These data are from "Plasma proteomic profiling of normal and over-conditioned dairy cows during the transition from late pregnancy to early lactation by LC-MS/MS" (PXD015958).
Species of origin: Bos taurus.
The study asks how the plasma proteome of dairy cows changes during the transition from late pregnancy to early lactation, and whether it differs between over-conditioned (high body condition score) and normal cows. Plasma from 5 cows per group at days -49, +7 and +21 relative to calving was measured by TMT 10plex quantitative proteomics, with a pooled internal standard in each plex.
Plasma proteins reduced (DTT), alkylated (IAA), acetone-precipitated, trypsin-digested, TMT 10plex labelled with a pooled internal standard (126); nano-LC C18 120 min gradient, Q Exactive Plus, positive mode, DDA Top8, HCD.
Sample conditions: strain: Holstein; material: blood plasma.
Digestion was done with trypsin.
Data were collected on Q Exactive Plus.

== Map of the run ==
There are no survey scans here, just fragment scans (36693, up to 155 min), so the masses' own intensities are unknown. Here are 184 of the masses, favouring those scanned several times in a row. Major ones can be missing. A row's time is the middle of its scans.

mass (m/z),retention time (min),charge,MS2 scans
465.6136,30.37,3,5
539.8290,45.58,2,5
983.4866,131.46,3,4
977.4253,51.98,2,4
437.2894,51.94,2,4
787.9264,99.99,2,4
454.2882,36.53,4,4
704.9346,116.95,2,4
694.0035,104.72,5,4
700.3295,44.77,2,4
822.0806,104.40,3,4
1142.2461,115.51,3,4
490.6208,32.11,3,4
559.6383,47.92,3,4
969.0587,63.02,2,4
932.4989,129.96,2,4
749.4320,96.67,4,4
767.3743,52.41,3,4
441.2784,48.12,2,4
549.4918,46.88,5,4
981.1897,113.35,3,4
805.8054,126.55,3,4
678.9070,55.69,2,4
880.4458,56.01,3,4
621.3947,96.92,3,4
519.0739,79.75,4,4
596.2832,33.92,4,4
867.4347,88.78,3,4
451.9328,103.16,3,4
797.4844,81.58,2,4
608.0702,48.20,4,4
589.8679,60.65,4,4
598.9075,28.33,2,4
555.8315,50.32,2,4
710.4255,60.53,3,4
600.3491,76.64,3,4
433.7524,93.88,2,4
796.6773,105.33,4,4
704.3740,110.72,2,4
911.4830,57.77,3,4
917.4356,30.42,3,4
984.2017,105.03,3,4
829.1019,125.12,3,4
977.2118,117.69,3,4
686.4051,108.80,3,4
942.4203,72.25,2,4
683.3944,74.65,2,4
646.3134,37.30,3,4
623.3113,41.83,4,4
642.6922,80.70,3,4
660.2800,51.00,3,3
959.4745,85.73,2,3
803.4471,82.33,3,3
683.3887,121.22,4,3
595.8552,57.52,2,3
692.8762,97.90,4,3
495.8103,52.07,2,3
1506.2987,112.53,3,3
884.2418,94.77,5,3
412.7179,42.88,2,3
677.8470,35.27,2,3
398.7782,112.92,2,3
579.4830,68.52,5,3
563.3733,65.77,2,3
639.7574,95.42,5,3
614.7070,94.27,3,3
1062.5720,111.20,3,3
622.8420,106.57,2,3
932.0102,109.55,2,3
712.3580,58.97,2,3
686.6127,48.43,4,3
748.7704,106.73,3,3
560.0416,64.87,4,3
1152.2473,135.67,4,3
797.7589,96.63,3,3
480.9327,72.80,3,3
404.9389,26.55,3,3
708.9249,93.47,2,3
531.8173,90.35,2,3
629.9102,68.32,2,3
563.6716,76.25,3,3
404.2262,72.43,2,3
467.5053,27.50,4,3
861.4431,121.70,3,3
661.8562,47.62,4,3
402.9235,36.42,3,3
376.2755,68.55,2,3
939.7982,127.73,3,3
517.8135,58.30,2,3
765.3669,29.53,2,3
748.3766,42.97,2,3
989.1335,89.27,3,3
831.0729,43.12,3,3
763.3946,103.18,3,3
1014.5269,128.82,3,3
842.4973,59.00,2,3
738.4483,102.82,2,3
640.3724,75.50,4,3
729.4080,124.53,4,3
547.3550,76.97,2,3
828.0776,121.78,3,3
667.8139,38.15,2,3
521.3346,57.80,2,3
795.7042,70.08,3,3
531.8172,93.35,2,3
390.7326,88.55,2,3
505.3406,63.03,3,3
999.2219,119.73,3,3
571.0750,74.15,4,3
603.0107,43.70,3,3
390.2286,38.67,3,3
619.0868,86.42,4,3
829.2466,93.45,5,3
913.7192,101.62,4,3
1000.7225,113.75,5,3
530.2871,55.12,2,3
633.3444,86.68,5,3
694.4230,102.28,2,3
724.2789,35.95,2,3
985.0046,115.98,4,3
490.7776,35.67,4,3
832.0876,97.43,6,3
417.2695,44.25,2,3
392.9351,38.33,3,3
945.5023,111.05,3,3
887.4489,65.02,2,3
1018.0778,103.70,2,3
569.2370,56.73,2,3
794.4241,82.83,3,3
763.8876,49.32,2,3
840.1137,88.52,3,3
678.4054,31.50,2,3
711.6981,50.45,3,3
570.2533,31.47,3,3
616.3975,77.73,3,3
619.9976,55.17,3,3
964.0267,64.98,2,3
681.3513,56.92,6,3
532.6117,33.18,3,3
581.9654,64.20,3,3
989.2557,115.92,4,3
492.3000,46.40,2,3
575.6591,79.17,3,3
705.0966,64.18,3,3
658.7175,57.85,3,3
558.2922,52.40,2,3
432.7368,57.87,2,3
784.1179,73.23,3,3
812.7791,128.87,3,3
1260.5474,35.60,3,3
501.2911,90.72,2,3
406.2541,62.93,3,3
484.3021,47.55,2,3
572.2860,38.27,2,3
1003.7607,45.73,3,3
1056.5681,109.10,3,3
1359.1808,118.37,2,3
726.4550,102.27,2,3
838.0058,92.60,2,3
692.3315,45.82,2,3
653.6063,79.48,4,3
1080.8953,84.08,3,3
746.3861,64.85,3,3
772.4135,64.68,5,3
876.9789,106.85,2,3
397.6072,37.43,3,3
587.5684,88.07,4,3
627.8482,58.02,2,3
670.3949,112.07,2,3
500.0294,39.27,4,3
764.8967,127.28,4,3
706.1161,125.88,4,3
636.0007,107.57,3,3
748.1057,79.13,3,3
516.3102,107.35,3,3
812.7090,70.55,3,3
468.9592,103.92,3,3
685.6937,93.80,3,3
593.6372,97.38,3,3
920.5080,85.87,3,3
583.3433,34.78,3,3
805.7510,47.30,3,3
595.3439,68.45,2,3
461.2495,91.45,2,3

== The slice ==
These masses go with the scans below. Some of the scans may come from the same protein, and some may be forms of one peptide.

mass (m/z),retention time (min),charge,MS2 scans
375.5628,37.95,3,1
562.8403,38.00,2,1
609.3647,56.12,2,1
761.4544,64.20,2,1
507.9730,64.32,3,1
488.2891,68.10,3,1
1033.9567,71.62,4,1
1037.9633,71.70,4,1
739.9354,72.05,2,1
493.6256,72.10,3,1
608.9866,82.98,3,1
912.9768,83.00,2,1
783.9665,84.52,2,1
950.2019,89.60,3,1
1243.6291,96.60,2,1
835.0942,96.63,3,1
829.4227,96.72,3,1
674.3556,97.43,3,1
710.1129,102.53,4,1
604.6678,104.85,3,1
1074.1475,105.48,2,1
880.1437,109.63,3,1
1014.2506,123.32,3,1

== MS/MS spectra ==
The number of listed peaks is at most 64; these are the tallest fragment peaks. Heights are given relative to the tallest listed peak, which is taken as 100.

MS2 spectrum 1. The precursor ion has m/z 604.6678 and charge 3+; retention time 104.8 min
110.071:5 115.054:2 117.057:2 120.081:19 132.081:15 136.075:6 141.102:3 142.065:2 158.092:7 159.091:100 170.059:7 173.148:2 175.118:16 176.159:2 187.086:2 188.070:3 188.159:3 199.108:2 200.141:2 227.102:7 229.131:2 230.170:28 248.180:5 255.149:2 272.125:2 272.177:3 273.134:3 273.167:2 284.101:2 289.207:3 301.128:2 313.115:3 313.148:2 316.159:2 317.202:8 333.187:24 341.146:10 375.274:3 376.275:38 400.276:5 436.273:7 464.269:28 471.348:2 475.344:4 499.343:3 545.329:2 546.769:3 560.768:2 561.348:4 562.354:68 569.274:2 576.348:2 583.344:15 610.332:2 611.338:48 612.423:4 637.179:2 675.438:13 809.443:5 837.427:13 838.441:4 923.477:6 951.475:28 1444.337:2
Likeliest peptide: (tmt)-SFFPENWLWK(tmt) (confident)
Interpreted peaks: 120.081 imm(F); 159.091 imm(W); 199.108 internal PE-CO; 227.102 internal PE; 230.170 tag ion; 273.134 internal NW-CO; 273.167 y2-NH3++; 289.207 a1; 301.128 internal NW; 317.202 b1; 341.146 internal PEN; 376.275 y1; 436.273 a2; 464.269 b2; 545.329 y2-NH3; 562.354 y2; 583.344 a3; 611.338 b3; 675.438 y3; 809.443 a5; 837.427 b5; 923.477 a6; 951.475 b6

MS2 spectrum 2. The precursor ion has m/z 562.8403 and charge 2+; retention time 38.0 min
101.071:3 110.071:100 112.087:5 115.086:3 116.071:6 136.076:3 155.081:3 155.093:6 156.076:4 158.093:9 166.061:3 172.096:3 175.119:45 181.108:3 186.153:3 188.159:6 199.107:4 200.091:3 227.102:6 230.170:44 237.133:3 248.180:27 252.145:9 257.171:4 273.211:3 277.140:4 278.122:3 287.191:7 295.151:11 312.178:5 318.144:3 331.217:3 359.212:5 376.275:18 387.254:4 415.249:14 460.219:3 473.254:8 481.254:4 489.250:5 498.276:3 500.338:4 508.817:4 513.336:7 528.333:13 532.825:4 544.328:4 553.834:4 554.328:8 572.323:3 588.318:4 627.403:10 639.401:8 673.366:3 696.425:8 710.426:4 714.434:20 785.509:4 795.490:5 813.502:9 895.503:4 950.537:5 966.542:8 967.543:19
Likeliest peptide: (tmt)-GQIVSVHR (confident)
Interpreted peaks: 101.071 imm(Q); 110.071 imm(H); 112.087 imm(R-NH3); 158.093 y1-NH3; 175.119 y1; 230.170 tag ion; 237.133 internal VH; 287.191 b1; 295.151 y2-NH3; 312.178 y2; 387.254 a2; 415.249 b2; 481.254 y4-NH3; 498.276 y4; 500.338 a3; 528.333 b3; 553.834 prec-H2O++; 554.328 prec-NH3++; 627.403 b4; 696.425 b5-H2O; 710.426 y6; 714.434 b5; 785.509 a6; 795.490 b6-H2O; 813.502 b6

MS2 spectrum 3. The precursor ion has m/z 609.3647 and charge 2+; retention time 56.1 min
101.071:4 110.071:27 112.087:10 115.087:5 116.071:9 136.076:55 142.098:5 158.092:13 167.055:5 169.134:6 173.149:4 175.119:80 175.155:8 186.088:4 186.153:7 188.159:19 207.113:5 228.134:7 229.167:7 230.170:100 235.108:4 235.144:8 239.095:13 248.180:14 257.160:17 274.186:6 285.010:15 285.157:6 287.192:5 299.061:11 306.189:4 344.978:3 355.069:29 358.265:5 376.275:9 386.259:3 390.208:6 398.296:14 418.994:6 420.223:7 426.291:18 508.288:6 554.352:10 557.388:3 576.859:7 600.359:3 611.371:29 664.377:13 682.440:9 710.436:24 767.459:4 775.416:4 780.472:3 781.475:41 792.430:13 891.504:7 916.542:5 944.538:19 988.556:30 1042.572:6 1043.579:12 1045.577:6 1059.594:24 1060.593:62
Likeliest peptide: (tmt)-PVQGVAYVR (confident)
Interpreted peaks: 101.071 imm(Q); 112.087 imm(R-NH3); 136.076 imm(Y); 158.092 y1-NH3; 175.119 y1; 186.088 internal QG; 207.113 internal AY-CO; 228.134 internal VQ; 230.170 tag ion; 235.108 internal AY; 257.160 y2-NH3; 274.186 y2; 285.157 internal VQG; 398.296 a2; 420.223 y3-NH3; 426.291 b2; 508.288 y4; 554.352 b3; 600.359 prec-H2O++; 611.371 b4; 664.377 y6; 682.440 a5; 710.436 b5; 775.416 y7-NH3; 781.475 b6; 792.430 y7; 891.504 y8; 916.542 a7; 944.538 b7

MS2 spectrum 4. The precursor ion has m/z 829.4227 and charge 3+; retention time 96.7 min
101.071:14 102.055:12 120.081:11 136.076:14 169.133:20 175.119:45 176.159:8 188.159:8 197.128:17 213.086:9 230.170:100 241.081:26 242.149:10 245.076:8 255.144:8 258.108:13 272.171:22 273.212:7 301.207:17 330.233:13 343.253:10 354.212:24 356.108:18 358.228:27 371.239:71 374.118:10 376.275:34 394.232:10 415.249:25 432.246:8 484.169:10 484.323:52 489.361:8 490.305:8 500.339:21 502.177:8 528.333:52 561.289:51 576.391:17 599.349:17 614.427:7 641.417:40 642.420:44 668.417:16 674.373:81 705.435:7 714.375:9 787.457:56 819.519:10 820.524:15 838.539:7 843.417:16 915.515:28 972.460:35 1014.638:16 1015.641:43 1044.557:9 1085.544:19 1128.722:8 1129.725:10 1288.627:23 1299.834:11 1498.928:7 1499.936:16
Likeliest peptide: (tmt)-AMELLQEEDLIEEDDIPVR (confident)
Interpreted peaks: 101.071 imm(Q); 102.055 imm(E); 169.133 internal PV-CO; 175.119 y1; 197.128 internal PV; 230.170 tag ion; 242.149 internal LQ; 245.076 internal ED; 258.108 internal QE; 273.212 a1; 301.207 b1; 354.212 y3-NH3; 356.108 internal EED-H2O; 371.239 y3; 374.118 internal EED; 432.246 b2; 484.323 y4; 502.177 internal QEED; 561.289 b3; 599.349 y5; 674.373 b4; 714.375 y6; 787.457 b5; 843.417 y7; 915.515 b6; 972.460 y8; 1044.557 b7; 1085.544 y9; 1288.627 b9
Apparently also in the isolation window: (tmt)-QGLLPVLESLK(tmt), 2+, precursor 828.03. Ions: 376.275 y1; 415.249 b2; 489.361 y2; 528.333 b3; 576.391 y3; 641.417 b4; 705.435 y4; 1014.638 y7

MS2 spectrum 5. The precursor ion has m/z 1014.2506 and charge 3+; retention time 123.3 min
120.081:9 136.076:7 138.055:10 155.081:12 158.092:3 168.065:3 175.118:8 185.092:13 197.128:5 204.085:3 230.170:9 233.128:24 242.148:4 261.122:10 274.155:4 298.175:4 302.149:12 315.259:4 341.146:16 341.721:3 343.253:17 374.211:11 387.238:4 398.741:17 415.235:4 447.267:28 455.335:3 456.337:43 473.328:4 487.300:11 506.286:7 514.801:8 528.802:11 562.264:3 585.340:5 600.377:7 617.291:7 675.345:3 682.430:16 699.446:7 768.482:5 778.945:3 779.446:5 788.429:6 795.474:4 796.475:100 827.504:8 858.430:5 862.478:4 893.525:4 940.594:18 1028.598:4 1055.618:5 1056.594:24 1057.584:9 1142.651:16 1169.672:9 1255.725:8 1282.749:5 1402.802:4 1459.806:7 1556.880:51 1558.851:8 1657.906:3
Likeliest peptide: (tmt)-IIPENPYILTTPGFLSDIQVIIQAR (confident)
Interpreted peaks: 120.081 imm(F); 136.076 imm(Y); 155.081 internal PG; 158.092 y1-NH3; 175.118 y1; 230.170 tag ion; 233.128 internal PY-CO; 242.148 internal IQ; 261.122 internal PY; 302.149 internal PGF; 315.259 a1; 341.146 internal PEN; 341.721 y6-NH3++; 343.253 b1; 374.211 y3; 415.235 internal PGFL; 456.337 b2; 487.300 y4; 600.377 y5; 617.291 internal PGFLSD; 682.430 b4; 699.446 y6; 768.482 a5; 778.945 y14++; 779.446 b5-NH3; 796.475 b5; 827.504 y7; 893.525 b6; 940.594 y8; 1028.598 a7; 1055.618 y9; 1056.594 b7; 1142.651 y10; 1169.672 b8; 1255.725 y11; 1282.749 b9; 1402.802 y12; 1459.806 y13; 1556.880 y14; 1657.906 y15

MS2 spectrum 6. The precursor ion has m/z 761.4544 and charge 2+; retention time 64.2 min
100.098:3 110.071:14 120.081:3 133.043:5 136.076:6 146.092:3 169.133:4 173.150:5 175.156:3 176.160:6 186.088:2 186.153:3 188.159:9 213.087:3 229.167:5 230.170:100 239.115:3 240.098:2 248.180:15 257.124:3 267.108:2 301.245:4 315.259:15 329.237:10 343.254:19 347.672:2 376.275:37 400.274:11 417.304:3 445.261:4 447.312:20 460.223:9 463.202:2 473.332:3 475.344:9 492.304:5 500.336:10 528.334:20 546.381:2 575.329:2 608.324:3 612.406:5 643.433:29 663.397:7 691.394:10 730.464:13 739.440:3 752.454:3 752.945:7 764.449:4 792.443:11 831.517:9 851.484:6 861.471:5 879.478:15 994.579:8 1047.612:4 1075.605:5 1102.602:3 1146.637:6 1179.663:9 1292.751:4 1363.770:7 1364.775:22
Likeliest peptide: (tmt)-LGQYTSPVAK(tmt) (confident)
Interpreted peaks: 136.076 imm(Y); 186.088 internal GQ; 230.170 tag ion; 315.259 a1; 343.254 b1; 376.275 y1; 400.274 b2; 447.312 y2; 500.336 a3; 528.334 b3; 546.381 y3; 643.433 y4; 663.397 a4; 691.394 b4; 730.464 y5; 752.454 prec-H2O++; 752.945 prec-NH3++; 764.449 a5; 792.443 b5; 831.517 y6; 851.484 a6; 861.471 b6-H2O; 879.478 b6; 994.579 y7; 1075.605 b8; 1146.637 b9; 1179.663 y9

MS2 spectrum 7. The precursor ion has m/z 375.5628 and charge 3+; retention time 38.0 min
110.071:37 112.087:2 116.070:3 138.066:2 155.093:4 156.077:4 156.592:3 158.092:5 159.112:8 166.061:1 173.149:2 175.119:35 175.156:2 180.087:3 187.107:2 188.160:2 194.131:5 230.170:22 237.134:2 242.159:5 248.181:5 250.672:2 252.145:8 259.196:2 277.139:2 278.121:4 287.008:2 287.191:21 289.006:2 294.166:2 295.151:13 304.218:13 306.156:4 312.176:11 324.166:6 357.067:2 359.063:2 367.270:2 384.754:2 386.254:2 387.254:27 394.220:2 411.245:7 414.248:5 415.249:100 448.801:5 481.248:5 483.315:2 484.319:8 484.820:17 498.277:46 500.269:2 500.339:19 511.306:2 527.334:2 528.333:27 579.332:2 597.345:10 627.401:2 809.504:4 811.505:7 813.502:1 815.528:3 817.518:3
The same neutral mass as scan 2, in a different charge state and at about the same time. Recurring here: scan 2's b1, b2, b3, b4, b6, y1, y2 and y4.
Likeliest peptide: (tmt)-GQIVSVHR (confident)
Interpreted peaks: 110.071 imm(H); 112.087 imm(R-NH3); 156.592 y2++; 158.092 y1-NH3; 159.112 internal VS-CO; 175.119 y1; 187.107 internal VS; 230.170 tag ion; 237.134 internal VH; 259.196 a1; 287.191 b1; 294.166 y2-H2O; 295.151 y2-NH3; 306.156 internal SVH-H2O; 312.176 y2; 324.166 internal SVH; 387.254 a2; 394.220 y3-NH3; 411.245 y3; 415.249 b2; 481.248 y4-NH3; 498.277 y4; 500.339 a3; 511.306 b3-NH3; 528.333 b3; 579.332 y5-H2O; 597.345 y5; 627.401 b4; 813.502 b6

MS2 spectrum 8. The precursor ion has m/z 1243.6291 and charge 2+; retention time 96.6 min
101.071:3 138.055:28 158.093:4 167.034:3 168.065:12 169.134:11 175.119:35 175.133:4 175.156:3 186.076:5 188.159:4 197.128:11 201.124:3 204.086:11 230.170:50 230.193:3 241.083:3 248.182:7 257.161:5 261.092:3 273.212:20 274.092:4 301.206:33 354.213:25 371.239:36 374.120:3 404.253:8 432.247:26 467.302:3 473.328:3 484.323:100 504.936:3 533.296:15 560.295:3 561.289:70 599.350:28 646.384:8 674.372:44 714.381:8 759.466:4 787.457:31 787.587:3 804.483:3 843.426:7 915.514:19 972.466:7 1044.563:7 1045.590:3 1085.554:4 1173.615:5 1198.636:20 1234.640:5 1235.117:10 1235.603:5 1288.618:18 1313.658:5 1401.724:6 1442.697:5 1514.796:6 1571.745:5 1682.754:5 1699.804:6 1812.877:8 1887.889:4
The same neutral mass as scan 4, at another charge and at about the same time. The peaks in common include that scan's y1, y3, y4, y5, y6, y7, y8 and y9.
Likeliest peptide: (tmt)-AMELLQEEDLIEEDDIPVR (confident)
Interpreted peaks: 101.071 imm(Q); 158.093 y1-NH3; 169.134 internal PV-CO; 175.119 y1; 197.128 internal PV; 230.170 tag ion; 257.161 y2-NH3; 261.092 internal ME; 273.212 a1; 301.206 b1; 354.213 y3-NH3; 371.239 y3; 374.120 internal EED; 404.253 a2; 432.247 b2; 467.302 y4-NH3; 484.323 y4; 533.296 a3; 561.289 b3; 599.350 y5; 674.372 b4; 714.381 y6; 759.466 a5; 787.457 b5; 843.426 y7; 915.514 b6; 972.466 y8; 1044.563 b7; 1085.554 y9; 1173.615 b8; 1198.636 y10; 1234.640 prec-H2O++; 1235.117 prec-NH3++; 1288.618 b9; 1313.658 y11; 1401.724 b10; 1442.697 y12; 1514.796 b11; 1571.745 y13; 1682.754 y14-NH3; 1699.804 y14; 1812.877 y15; 1887.889 b14

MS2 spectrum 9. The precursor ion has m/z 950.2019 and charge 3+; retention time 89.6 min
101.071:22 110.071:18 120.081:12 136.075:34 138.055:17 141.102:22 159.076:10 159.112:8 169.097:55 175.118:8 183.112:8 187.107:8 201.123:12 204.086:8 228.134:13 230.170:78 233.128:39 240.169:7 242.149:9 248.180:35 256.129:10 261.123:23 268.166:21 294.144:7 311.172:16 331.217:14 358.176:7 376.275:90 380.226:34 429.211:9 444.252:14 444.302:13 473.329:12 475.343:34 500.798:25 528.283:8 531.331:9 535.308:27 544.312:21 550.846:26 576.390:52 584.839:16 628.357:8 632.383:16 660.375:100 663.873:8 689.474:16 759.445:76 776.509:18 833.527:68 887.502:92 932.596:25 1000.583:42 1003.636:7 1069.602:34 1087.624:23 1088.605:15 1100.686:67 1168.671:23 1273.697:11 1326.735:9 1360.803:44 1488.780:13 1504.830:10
Likeliest peptide: (tmt)-TISEVQLSVSAGSPYPAVGSLTVK(tmt) (fairly confident)
Interpreted peaks: 101.071 imm(Q); 136.075 imm(Y); 141.102 internal PA-CO; 159.076 internal SA; 159.112 internal SV-CO; 169.097 internal PA; 183.112 internal IS-H2O; 187.107 internal SV; 201.123 internal IS; 228.134 internal VQ; 230.170 tag ion; 233.128 internal PY-CO; 242.149 internal QL; 261.123 internal PY; 268.166 internal PAV; 331.217 b1; 358.176 internal PYP; 376.275 y1; 429.211 internal PYPA; 444.302 b2; 475.343 y2; 528.283 internal PYPAV; 531.331 b3; 550.846 y9++; 576.390 y3; 632.383 y10++; 660.375 b4; 689.474 y4; 759.445 b5; 776.509 y5; 833.527 y6; 887.502 b6; 932.596 y7; 1000.583 b7; 1003.636 y8; 1069.602 b8-H2O; 1087.624 b8; 1100.686 y9; 1168.671 b9-H2O; 1326.735 b11-H2O; 1360.803 y11

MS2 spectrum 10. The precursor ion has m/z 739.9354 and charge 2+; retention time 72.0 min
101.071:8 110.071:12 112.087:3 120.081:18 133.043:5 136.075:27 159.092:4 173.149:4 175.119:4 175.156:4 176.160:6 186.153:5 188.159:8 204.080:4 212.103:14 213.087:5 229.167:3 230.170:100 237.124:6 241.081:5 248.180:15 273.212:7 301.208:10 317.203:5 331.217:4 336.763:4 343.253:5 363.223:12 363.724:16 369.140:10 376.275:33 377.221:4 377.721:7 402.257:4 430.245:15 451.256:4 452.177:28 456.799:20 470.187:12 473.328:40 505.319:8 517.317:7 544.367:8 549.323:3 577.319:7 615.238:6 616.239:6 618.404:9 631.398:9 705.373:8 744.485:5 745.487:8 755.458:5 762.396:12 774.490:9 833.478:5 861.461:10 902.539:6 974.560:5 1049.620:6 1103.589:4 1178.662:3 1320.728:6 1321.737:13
Likeliest peptide: (tmt)-AEFQGVLEK(tmt) (confident)
Interpreted peaks: 101.071 imm(Q); 120.081 imm(F); 230.170 tag ion; 273.212 a1; 301.208 b1; 376.275 y1; 402.257 a2; 430.245 b2; 505.319 y2; 549.323 a3; 577.319 b3; 618.404 y3; 705.373 b4; 762.396 b5; 774.490 y5; 861.461 b6; 902.539 y6; 974.560 b7; 1049.620 y7; 1103.589 b8; 1178.662 y8

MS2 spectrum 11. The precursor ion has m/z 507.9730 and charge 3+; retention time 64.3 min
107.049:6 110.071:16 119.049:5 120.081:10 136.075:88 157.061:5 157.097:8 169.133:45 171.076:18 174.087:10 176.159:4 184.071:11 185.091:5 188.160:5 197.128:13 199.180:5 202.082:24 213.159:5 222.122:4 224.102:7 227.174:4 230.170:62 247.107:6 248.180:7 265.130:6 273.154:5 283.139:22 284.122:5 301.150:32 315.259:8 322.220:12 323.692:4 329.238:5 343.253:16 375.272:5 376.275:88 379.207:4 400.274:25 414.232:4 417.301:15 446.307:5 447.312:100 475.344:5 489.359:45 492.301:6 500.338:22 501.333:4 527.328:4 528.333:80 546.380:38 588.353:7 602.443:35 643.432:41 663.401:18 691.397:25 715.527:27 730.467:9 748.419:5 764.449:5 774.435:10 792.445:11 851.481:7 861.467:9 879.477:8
Same neutral mass as scan 6, in a different charge state and at about the same time. The peaks in common include scan 6's b4, b5, b6, y1, y2, y3, y4 and y5.
Likeliest peptide: (tmt)-LGQYTSPVAK(tmt) (confident)
Interpreted peaks: 136.075 imm(Y); 157.097 internal SP-CO; 169.133 internal PV-CO; 185.091 internal SP; 197.128 internal PV; 230.170 tag ion; 315.259 a1; 322.220 y4++; 343.253 b1; 376.275 y1; 400.274 b2; 447.312 y2; 500.338 a3; 528.333 b3; 546.380 y3; 643.432 y4; 663.401 a4; 691.397 b4; 730.467 y5; 764.449 a5; 774.435 b5-H2O; 792.445 b5; 851.481 a6; 861.467 b6-H2O; 879.477 b6

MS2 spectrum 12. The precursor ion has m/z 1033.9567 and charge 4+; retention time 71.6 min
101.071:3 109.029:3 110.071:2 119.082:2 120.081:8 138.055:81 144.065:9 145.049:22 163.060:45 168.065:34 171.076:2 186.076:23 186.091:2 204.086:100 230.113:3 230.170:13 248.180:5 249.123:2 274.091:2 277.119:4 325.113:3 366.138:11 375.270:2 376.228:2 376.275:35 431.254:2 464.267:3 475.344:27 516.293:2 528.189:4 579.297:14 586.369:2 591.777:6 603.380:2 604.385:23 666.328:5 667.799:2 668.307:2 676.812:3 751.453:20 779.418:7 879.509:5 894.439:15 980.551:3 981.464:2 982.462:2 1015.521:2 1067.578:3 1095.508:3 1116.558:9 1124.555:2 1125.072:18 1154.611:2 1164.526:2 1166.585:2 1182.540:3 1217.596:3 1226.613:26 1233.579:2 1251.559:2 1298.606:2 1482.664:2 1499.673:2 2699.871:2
Likeliest peptide: (tmt)-FSDSLDSNSSTQFEVK(tmt) carrying about 1882 Da of N-glycan of unsettled composition, taking the precursor as the M+2 isotope peak (fairly confident)
Interpreted peaks: 101.071 imm(Q); 120.081 imm(F); 138.055 HexNAc fragment oxonium; 144.065 HexNAc fragment oxonium; 168.065 HexNAc-2H2O oxonium; 186.076 HexNAc-H2O oxonium; 204.086 HexNAc oxonium; 230.113 internal TQ; 230.170 tag ion; 249.123 internal FE-CO; 274.091 NeuAc-H2O oxonium; 277.119 internal FE; 366.138 HexHexNAc oxonium; 376.228 y4++; 376.275 y1; 431.254 y5-H2O++; 464.267 b2; 475.344 y2; 528.189 Hex2HexNAc oxonium; 579.297 b3; 586.369 y3-H2O; 604.385 y3; 666.328 b4; 751.453 y4; 779.418 b5; 879.509 y5; 894.439 b6; 980.551 y6; 981.464 b7; 982.462 b7 iso1; 1067.578 y7; 1095.508 b8; 1125.072 Y0++; 1154.611 y8; 1164.526 b9-H2O; 1182.540 b9; 1226.613 Y1++; 1251.559 b10-H2O

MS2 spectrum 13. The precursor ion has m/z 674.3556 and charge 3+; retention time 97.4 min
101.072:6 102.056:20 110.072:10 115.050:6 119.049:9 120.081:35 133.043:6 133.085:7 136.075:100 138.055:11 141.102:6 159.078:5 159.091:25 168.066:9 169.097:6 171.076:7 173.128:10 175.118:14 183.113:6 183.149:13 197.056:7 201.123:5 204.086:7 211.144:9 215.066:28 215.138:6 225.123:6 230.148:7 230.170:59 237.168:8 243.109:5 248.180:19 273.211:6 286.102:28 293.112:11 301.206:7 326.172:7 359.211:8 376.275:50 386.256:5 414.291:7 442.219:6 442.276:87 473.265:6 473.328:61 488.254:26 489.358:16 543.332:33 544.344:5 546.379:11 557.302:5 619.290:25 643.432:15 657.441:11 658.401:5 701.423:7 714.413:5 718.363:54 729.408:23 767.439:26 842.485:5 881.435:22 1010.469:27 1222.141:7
Likeliest peptide: (tmt)-EEMVYELNP(ox)LDPLGR at M+1 (doubtful)
Interpreted peaks: 102.056 imm(E); 136.075 imm(Y); 175.118 y1; 230.170 tag ion; 326.172 internal LDP; 359.211 b1; 442.276 y4; 488.254 b2; 557.302 y5; 619.290 b3; 718.363 b4; 881.435 b5; 1010.469 b6

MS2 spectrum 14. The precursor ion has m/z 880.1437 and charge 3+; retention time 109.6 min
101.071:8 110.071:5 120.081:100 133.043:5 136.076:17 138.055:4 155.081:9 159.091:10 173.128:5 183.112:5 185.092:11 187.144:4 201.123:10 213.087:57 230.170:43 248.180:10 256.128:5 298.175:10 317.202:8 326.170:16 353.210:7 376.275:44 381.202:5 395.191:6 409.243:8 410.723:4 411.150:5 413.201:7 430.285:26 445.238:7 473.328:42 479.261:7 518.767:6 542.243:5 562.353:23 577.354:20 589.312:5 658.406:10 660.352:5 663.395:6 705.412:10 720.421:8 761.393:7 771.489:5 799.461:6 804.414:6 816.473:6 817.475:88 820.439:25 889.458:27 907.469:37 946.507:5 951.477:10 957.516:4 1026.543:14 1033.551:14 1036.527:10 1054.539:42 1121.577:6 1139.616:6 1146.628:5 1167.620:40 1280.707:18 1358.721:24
Likeliest peptide: (tmt)-SIFQDSFLIPDISEPGTWK(tmt) (confident)
Interpreted peaks: 101.071 imm(Q); 120.081 imm(F); 155.081 internal PG; 159.091 imm(W); 173.128 internal IS-CO; 183.112 internal IS-H2O; 185.092 internal PD-CO; 201.123 internal IS; 213.087 internal PD; 230.170 tag ion; 256.128 internal PGT; 317.202 b1; 326.170 internal IPD; 376.275 y1; 409.243 y5++; 413.201 internal PDIS; 430.285 b2; 542.243 internal PDISE; 562.353 y2; 577.354 b3; 663.395 y3; 705.412 b4; 720.421 y4; 799.461 y5-H2O; 817.475 y5; 820.439 b5; 889.458 b6-H2O; 907.469 b6; 1026.543 a7; 1033.551 y7; 1036.527 b7-H2O; 1054.539 b7; 1146.628 y8; 1167.620 b8; 1280.707 b9; 1358.721 y10

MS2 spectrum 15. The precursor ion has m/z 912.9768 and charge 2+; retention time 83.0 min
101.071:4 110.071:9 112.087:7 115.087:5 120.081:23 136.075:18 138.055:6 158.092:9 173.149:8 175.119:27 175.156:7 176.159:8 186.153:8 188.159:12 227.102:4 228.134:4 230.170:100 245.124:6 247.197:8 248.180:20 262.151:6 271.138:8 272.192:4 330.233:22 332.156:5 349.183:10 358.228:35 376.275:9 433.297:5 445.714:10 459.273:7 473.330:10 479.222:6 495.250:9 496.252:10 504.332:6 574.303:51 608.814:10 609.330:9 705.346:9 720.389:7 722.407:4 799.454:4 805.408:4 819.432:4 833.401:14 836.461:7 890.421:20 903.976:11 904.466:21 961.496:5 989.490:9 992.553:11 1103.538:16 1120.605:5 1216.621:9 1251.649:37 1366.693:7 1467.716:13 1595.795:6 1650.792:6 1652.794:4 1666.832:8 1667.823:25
Likeliest peptide: (tmt)-QTDMQGVNLLFSSR (confident)
Interpreted peaks: 101.071 imm(Q); 112.087 imm(R-NH3); 120.081 imm(F); 158.092 y1-NH3; 175.119 y1; 228.134 internal NL; 230.170 tag ion; 245.124 y2-NH3; 262.151 y2; 271.138 internal GVN; 330.233 a1; 332.156 y3-NH3; 349.183 y3; 358.228 b1; 459.273 b2; 479.222 y4-NH3; 496.252 y4; 574.303 b3; 609.330 y5; 705.346 b4; 722.407 y6; 805.408 a5; 819.432 y7-NH3; 833.401 b5; 836.461 y7; 890.421 b6; 903.976 prec-H2O++; 904.466 prec-NH3++; 961.496 a7; 989.490 b7; 992.553 y9; 1103.538 b8; 1120.605 y10; 1216.621 b9; 1251.649 y11; 1366.693 y12; 1467.716 y13

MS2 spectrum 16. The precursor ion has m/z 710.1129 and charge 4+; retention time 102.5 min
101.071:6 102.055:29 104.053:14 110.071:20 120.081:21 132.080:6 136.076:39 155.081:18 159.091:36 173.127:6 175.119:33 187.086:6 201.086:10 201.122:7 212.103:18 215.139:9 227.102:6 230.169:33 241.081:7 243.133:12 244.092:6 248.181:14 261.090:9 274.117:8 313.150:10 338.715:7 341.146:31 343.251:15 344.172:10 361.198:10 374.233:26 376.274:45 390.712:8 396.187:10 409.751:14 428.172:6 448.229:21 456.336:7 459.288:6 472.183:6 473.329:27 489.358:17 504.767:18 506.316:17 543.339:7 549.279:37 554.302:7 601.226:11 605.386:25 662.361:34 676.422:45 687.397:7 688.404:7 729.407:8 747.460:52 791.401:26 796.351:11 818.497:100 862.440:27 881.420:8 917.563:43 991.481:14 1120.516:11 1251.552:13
Likeliest peptide: (tmt)-LYVAAAVIESPGGEMEEAELTSWR (confident)
Interpreted peaks: 102.055 imm(E); 104.053 imm(M); 136.076 imm(Y); 155.081 internal PG; 159.091 imm(W); 175.119 y1; 201.086 internal EA; 212.103 internal PGG; 215.139 internal LT; 230.169 tag ion; 243.133 internal IE; 244.092 internal GGE; 261.090 internal EM; 274.117 internal SW; 341.146 internal PGGE; 343.251 b1; 344.172 y2-NH3; 361.198 y2; 448.229 y3; 472.183 internal PGGEM; 506.316 b2; 549.279 y4; 601.226 internal PGGEME; 605.386 b3; 662.361 y5; 676.422 b4; 747.460 b5; 791.401 y6; 796.351 y14++; 818.497 b6; 862.440 y7; 917.563 b7; 991.481 y8; 1120.516 y9; 1251.552 y10

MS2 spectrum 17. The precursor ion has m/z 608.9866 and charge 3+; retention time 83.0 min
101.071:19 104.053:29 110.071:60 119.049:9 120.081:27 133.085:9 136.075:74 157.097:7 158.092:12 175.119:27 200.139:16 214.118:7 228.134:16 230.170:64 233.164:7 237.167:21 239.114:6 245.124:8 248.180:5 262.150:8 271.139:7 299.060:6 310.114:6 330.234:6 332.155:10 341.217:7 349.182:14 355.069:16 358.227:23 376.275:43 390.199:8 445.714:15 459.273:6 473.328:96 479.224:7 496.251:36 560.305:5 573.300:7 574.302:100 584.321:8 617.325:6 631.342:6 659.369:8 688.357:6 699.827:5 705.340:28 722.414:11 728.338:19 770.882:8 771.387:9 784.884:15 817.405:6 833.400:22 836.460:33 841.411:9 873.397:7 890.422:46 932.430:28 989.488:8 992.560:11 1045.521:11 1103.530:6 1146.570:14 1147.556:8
Same neutral mass as scan 15, at another charge and at about the same time. The peaks in common include scan 15's b7, b8, y1, y2, y3, y4, y6 and y7.
Likeliest peptide: (tmt)-QTDMQGVNLLFSSR (confident)
Interpreted peaks: 101.071 imm(Q); 104.053 imm(M); 120.081 imm(F); 157.097 internal GV; 158.092 y1-NH3; 175.119 y1; 200.139 internal NL-CO; 214.118 internal VN; 228.134 internal NL; 230.170 tag ion; 245.124 y2-NH3; 262.150 y2; 271.139 internal GVN; 330.234 a1; 332.155 y3-NH3; 341.217 internal NLL; 349.182 y3; 358.227 b1; 459.273 b2; 479.224 y4-NH3; 496.251 y4; 574.302 b3; 617.325 y11-H2O++; 705.340 b4; 722.414 y6; 833.400 b5; 836.460 y7; 873.397 b6-NH3; 890.422 b6; 989.488 b7; 1103.530 b8

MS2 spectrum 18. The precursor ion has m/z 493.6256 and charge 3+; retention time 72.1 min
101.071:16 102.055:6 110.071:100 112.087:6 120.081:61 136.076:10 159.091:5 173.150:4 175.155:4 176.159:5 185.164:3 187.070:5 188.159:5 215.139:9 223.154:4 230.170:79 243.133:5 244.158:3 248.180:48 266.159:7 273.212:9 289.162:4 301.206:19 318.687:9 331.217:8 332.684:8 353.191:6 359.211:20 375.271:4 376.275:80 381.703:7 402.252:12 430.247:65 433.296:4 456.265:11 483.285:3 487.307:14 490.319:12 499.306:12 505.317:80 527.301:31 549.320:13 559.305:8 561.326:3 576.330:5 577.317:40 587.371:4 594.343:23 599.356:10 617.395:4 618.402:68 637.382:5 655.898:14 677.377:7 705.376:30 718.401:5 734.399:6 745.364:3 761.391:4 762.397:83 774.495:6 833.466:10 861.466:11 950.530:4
The same neutral mass as scan 10, at another charge and at about the same time. Recurring here: scan 10's b3, b4, b5, b6, y1, y2, y3 and y5.
Likeliest peptide: (tmt)-AEFQGVLEK(tmt) (confident)
Interpreted peaks: 101.071 imm(Q); 102.055 imm(E); 120.081 imm(F); 215.139 internal LE-CO; 230.170 tag ion; 243.133 internal LE; 244.158 y2-H2O++; 273.212 a1; 301.206 b1; 376.275 y1; 402.252 a2; 430.247 b2; 487.307 y2-H2O; 505.317 y2; 549.320 a3; 559.305 b3-H2O; 577.317 b3; 618.402 y3; 677.377 a4; 705.376 b4; 734.399 a5; 745.364 b5-NH3; 762.397 b5; 774.495 y5; 833.466 a6; 861.466 b6

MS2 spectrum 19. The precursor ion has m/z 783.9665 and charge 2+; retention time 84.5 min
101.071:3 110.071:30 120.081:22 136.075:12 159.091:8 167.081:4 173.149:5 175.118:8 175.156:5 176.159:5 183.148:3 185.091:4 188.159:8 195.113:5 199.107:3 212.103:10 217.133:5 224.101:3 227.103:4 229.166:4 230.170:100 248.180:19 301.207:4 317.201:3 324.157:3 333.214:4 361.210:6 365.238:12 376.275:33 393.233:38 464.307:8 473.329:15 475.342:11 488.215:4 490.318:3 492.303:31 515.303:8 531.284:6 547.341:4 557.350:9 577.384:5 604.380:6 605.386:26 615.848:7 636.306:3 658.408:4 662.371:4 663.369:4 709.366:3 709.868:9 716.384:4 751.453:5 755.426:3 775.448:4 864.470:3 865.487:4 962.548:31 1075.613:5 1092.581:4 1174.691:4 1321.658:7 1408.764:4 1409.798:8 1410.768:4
Likeliest peptide: (tmt)-YVLPNFEVK(tmt) (confident)
Interpreted peaks: 120.081 imm(F); 136.075 imm(Y); 212.103 internal PN; 230.170 tag ion; 365.238 a1; 376.275 y1; 393.233 b1; 464.307 a2; 475.342 y2; 488.215 internal PNFE; 492.303 b2; 577.384 a3; 604.380 y3; 605.386 b3; 751.453 y4; 775.448 prec-NH3++; 865.487 y5; 962.548 y6; 1092.581 b7; 1174.691 y8

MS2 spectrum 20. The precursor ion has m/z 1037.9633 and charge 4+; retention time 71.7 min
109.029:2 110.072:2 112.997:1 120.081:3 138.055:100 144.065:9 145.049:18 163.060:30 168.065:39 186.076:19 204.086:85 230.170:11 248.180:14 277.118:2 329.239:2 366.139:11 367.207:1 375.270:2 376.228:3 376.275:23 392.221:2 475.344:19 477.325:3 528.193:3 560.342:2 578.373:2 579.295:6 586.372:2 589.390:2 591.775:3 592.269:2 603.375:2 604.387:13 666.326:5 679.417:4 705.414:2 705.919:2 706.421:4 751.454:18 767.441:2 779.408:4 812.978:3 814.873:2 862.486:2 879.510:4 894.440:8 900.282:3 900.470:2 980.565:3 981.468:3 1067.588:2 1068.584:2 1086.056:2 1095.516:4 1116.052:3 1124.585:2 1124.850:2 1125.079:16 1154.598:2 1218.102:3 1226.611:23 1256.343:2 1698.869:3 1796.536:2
Likeliest peptide: (tmt)-FSDSLDSNSSTQFEVK(tmt), glycosylated (about 1899 Da of glycan, composition uncertain), taking the precursor as the M+1 isotope peak (fairly confident)
Interpreted peaks: 120.081 imm(F); 138.055 HexNAc fragment oxonium; 144.065 HexNAc fragment oxonium; 168.065 HexNAc-2H2O oxonium; 186.076 HexNAc-H2O oxonium; 204.086 HexNAc oxonium; 230.170 tag ion; 277.118 internal FE; 366.139 HexHexNAc oxonium; 376.228 y4++; 376.275 y1; 475.344 y2; 528.193 Hex2HexNAc oxonium; 579.295 b3; 586.372 y3-H2O; 604.387 y3; 666.326 b4; 751.454 y4; 779.408 b5; 862.486 y5-NH3; 879.510 y5; 894.440 b6; 980.565 y6; 981.468 b7; 1067.588 y7; 1068.584 y7 iso1; 1095.516 b8; 1125.079 Y0++; 1226.611 Y1++

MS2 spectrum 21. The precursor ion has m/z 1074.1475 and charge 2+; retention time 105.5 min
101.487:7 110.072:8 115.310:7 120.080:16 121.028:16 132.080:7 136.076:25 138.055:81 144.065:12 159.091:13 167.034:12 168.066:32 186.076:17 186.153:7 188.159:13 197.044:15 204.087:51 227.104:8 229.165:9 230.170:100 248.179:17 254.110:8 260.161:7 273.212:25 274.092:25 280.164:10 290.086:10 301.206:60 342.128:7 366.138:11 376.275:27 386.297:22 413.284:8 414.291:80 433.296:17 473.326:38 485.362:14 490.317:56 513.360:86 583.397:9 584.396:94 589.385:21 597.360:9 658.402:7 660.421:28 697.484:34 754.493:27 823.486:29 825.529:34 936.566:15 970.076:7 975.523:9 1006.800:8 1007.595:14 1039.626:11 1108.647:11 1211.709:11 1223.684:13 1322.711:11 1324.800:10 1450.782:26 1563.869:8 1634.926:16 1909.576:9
Likeliest peptide: (tmt)-ALVALGAVDTALYAVGGK(tmt) (confident)
Interpreted peaks: 136.076 imm(Y); 230.170 tag ion; 273.212 a1; 301.206 b1; 376.275 y1; 386.297 a2; 414.291 b2; 433.296 y2; 485.362 a3; 490.317 y3; 513.360 b3; 584.396 b4; 589.385 y4; 660.421 y5; 697.484 b5; 754.493 b6; 823.486 y6; 825.529 b7; 936.566 y7; 1007.595 y8; 1039.626 b9; 1108.647 y9; 1211.709 b11; 1223.684 y10; 1324.800 b12; 1563.869 y14; 1634.926 y15

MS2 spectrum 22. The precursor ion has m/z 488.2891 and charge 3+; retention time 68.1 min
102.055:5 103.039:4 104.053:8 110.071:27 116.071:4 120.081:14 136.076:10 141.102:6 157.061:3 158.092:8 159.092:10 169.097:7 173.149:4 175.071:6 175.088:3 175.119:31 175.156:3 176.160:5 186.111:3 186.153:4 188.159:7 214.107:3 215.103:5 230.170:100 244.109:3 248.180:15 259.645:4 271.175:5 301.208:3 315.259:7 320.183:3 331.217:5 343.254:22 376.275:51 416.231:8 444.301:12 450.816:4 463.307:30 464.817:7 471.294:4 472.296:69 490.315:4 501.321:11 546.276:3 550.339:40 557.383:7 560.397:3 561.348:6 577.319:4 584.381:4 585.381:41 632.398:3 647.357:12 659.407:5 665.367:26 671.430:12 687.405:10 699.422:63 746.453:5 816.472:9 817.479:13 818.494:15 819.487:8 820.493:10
Likeliest peptide: (tmt)-LELNVDSSK(tmt) (confident)
Interpreted peaks: 102.055 imm(E); 157.061 internal SS-H2O; 175.071 internal SS; 215.103 internal VD; 230.170 tag ion; 315.259 a1; 343.254 b1; 376.275 y1; 444.301 a2; 463.307 y2; 472.296 b2; 550.339 y3; 557.383 a3; 585.381 b3; 647.357 y4-H2O; 665.367 y4; 671.430 a4; 699.422 b4

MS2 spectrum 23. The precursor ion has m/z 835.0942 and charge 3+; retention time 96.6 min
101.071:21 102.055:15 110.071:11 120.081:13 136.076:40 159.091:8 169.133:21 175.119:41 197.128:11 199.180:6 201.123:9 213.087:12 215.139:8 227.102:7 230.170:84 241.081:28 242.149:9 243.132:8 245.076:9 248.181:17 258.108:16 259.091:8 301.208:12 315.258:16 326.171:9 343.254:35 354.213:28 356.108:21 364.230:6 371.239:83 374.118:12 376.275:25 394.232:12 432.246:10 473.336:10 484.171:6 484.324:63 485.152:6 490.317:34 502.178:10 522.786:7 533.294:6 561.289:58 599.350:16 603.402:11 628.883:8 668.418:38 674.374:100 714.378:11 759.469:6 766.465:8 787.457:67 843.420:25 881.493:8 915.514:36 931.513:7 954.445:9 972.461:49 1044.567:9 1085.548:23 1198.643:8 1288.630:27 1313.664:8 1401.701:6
Likeliest peptide: (tmt)-AM(ox)ELLQEEDLIEEDDIPVR at M+1 (fairly confident)
Interpreted peaks: 101.071 imm(Q); 102.055 imm(E); 175.119 y1; 230.170 tag ion; 301.208 b1; 326.171 internal DIP; 354.213 y3-NH3; 356.108 internal EED-H2O; 371.239 y3; 374.118 internal EED; 484.324 y4; 502.178 internal QEED; 599.350 y5; 714.378 y6; 843.420 y7; 931.513 b6; 954.445 y8-H2O; 972.461 y8; 1085.548 y9; 1313.664 y11

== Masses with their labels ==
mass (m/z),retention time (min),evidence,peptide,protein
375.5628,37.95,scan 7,(tmt)-GQIVSVHR,C4
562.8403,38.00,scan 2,(tmt)-GQIVSVHR,C4
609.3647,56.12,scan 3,(tmt)-PVQGVAYVR,C4
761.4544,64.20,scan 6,(tmt)-LGQYTSPVAK(tmt),C4
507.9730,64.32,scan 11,(tmt)-LGQYTSPVAK(tmt),C4
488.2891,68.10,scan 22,(tmt)-LELNVDSSK(tmt),C4
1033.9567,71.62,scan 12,"(tmt)-FSDSLDSNSSTQFEVK(tmt) with an N-glycan of about 1882 Da, composition not settled, taking the precursor as the M+2 isotope peak",C4
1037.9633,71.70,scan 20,"(tmt)-FSDSLDSNSSTQFEVK(tmt) carrying about 1899 Da of N-glycan of unsettled composition, taking the precursor as the M+1 isotope peak",C4
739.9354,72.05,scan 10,(tmt)-AEFQGVLEK(tmt),C4
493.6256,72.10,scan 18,(tmt)-AEFQGVLEK(tmt),C4
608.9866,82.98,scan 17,(tmt)-QTDMQGVNLLFSSR,C4
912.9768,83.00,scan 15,(tmt)-QTDMQGVNLLFSSR,C4
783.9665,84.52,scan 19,(tmt)-YVLPNFEVK(tmt),C4
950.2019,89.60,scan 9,(tmt)-TISEVQLSVSAGSPYPAVGSLTVK(tmt),C4
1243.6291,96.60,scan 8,(tmt)-AMELLQEEDLIEEDDIPVR,C4
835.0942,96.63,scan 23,(tmt)-AM(ox)ELLQEEDLIEEDDIPVR at M+1,C4
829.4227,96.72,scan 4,(tmt)-AMELLQEEDLIEEDDIPVR,C4
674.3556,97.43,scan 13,(tmt)-EEMVYELNP(ox)LDPLGR at M+1 (only a guess),"C4, if the peptide is right"
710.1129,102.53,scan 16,(tmt)-LYVAAAVIESPGGEMEEAELTSWR,C4
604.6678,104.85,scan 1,(tmt)-SFFPENWLWK(tmt),C4
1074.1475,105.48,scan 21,(tmt)-ALVALGAVDTALYAVGGK(tmt),C4
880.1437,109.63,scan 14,(tmt)-SIFQDSFLIPDISEPGTWK(tmt),C4
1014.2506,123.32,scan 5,(tmt)-IIPENPYILTTPGFLSDIQVIIQAR,C4

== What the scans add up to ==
- Scans 1, 2, 3, 4, 5, 6, 7, 8, 9, 10, 11, 12, 14, 15, 16, 17, 18, 19, 20, 21, 22 and 23: 15 peptides of Complement C4 (C4, P01030). These scans cover residues 123-136, 195-213, 218-233, 235-268, 274-282, 316-324, 337-360, 438-461, 511-518, 569-577, 595-612, 689-698 and 755-783 of its 1741 residues. Scan 13 may belong here too.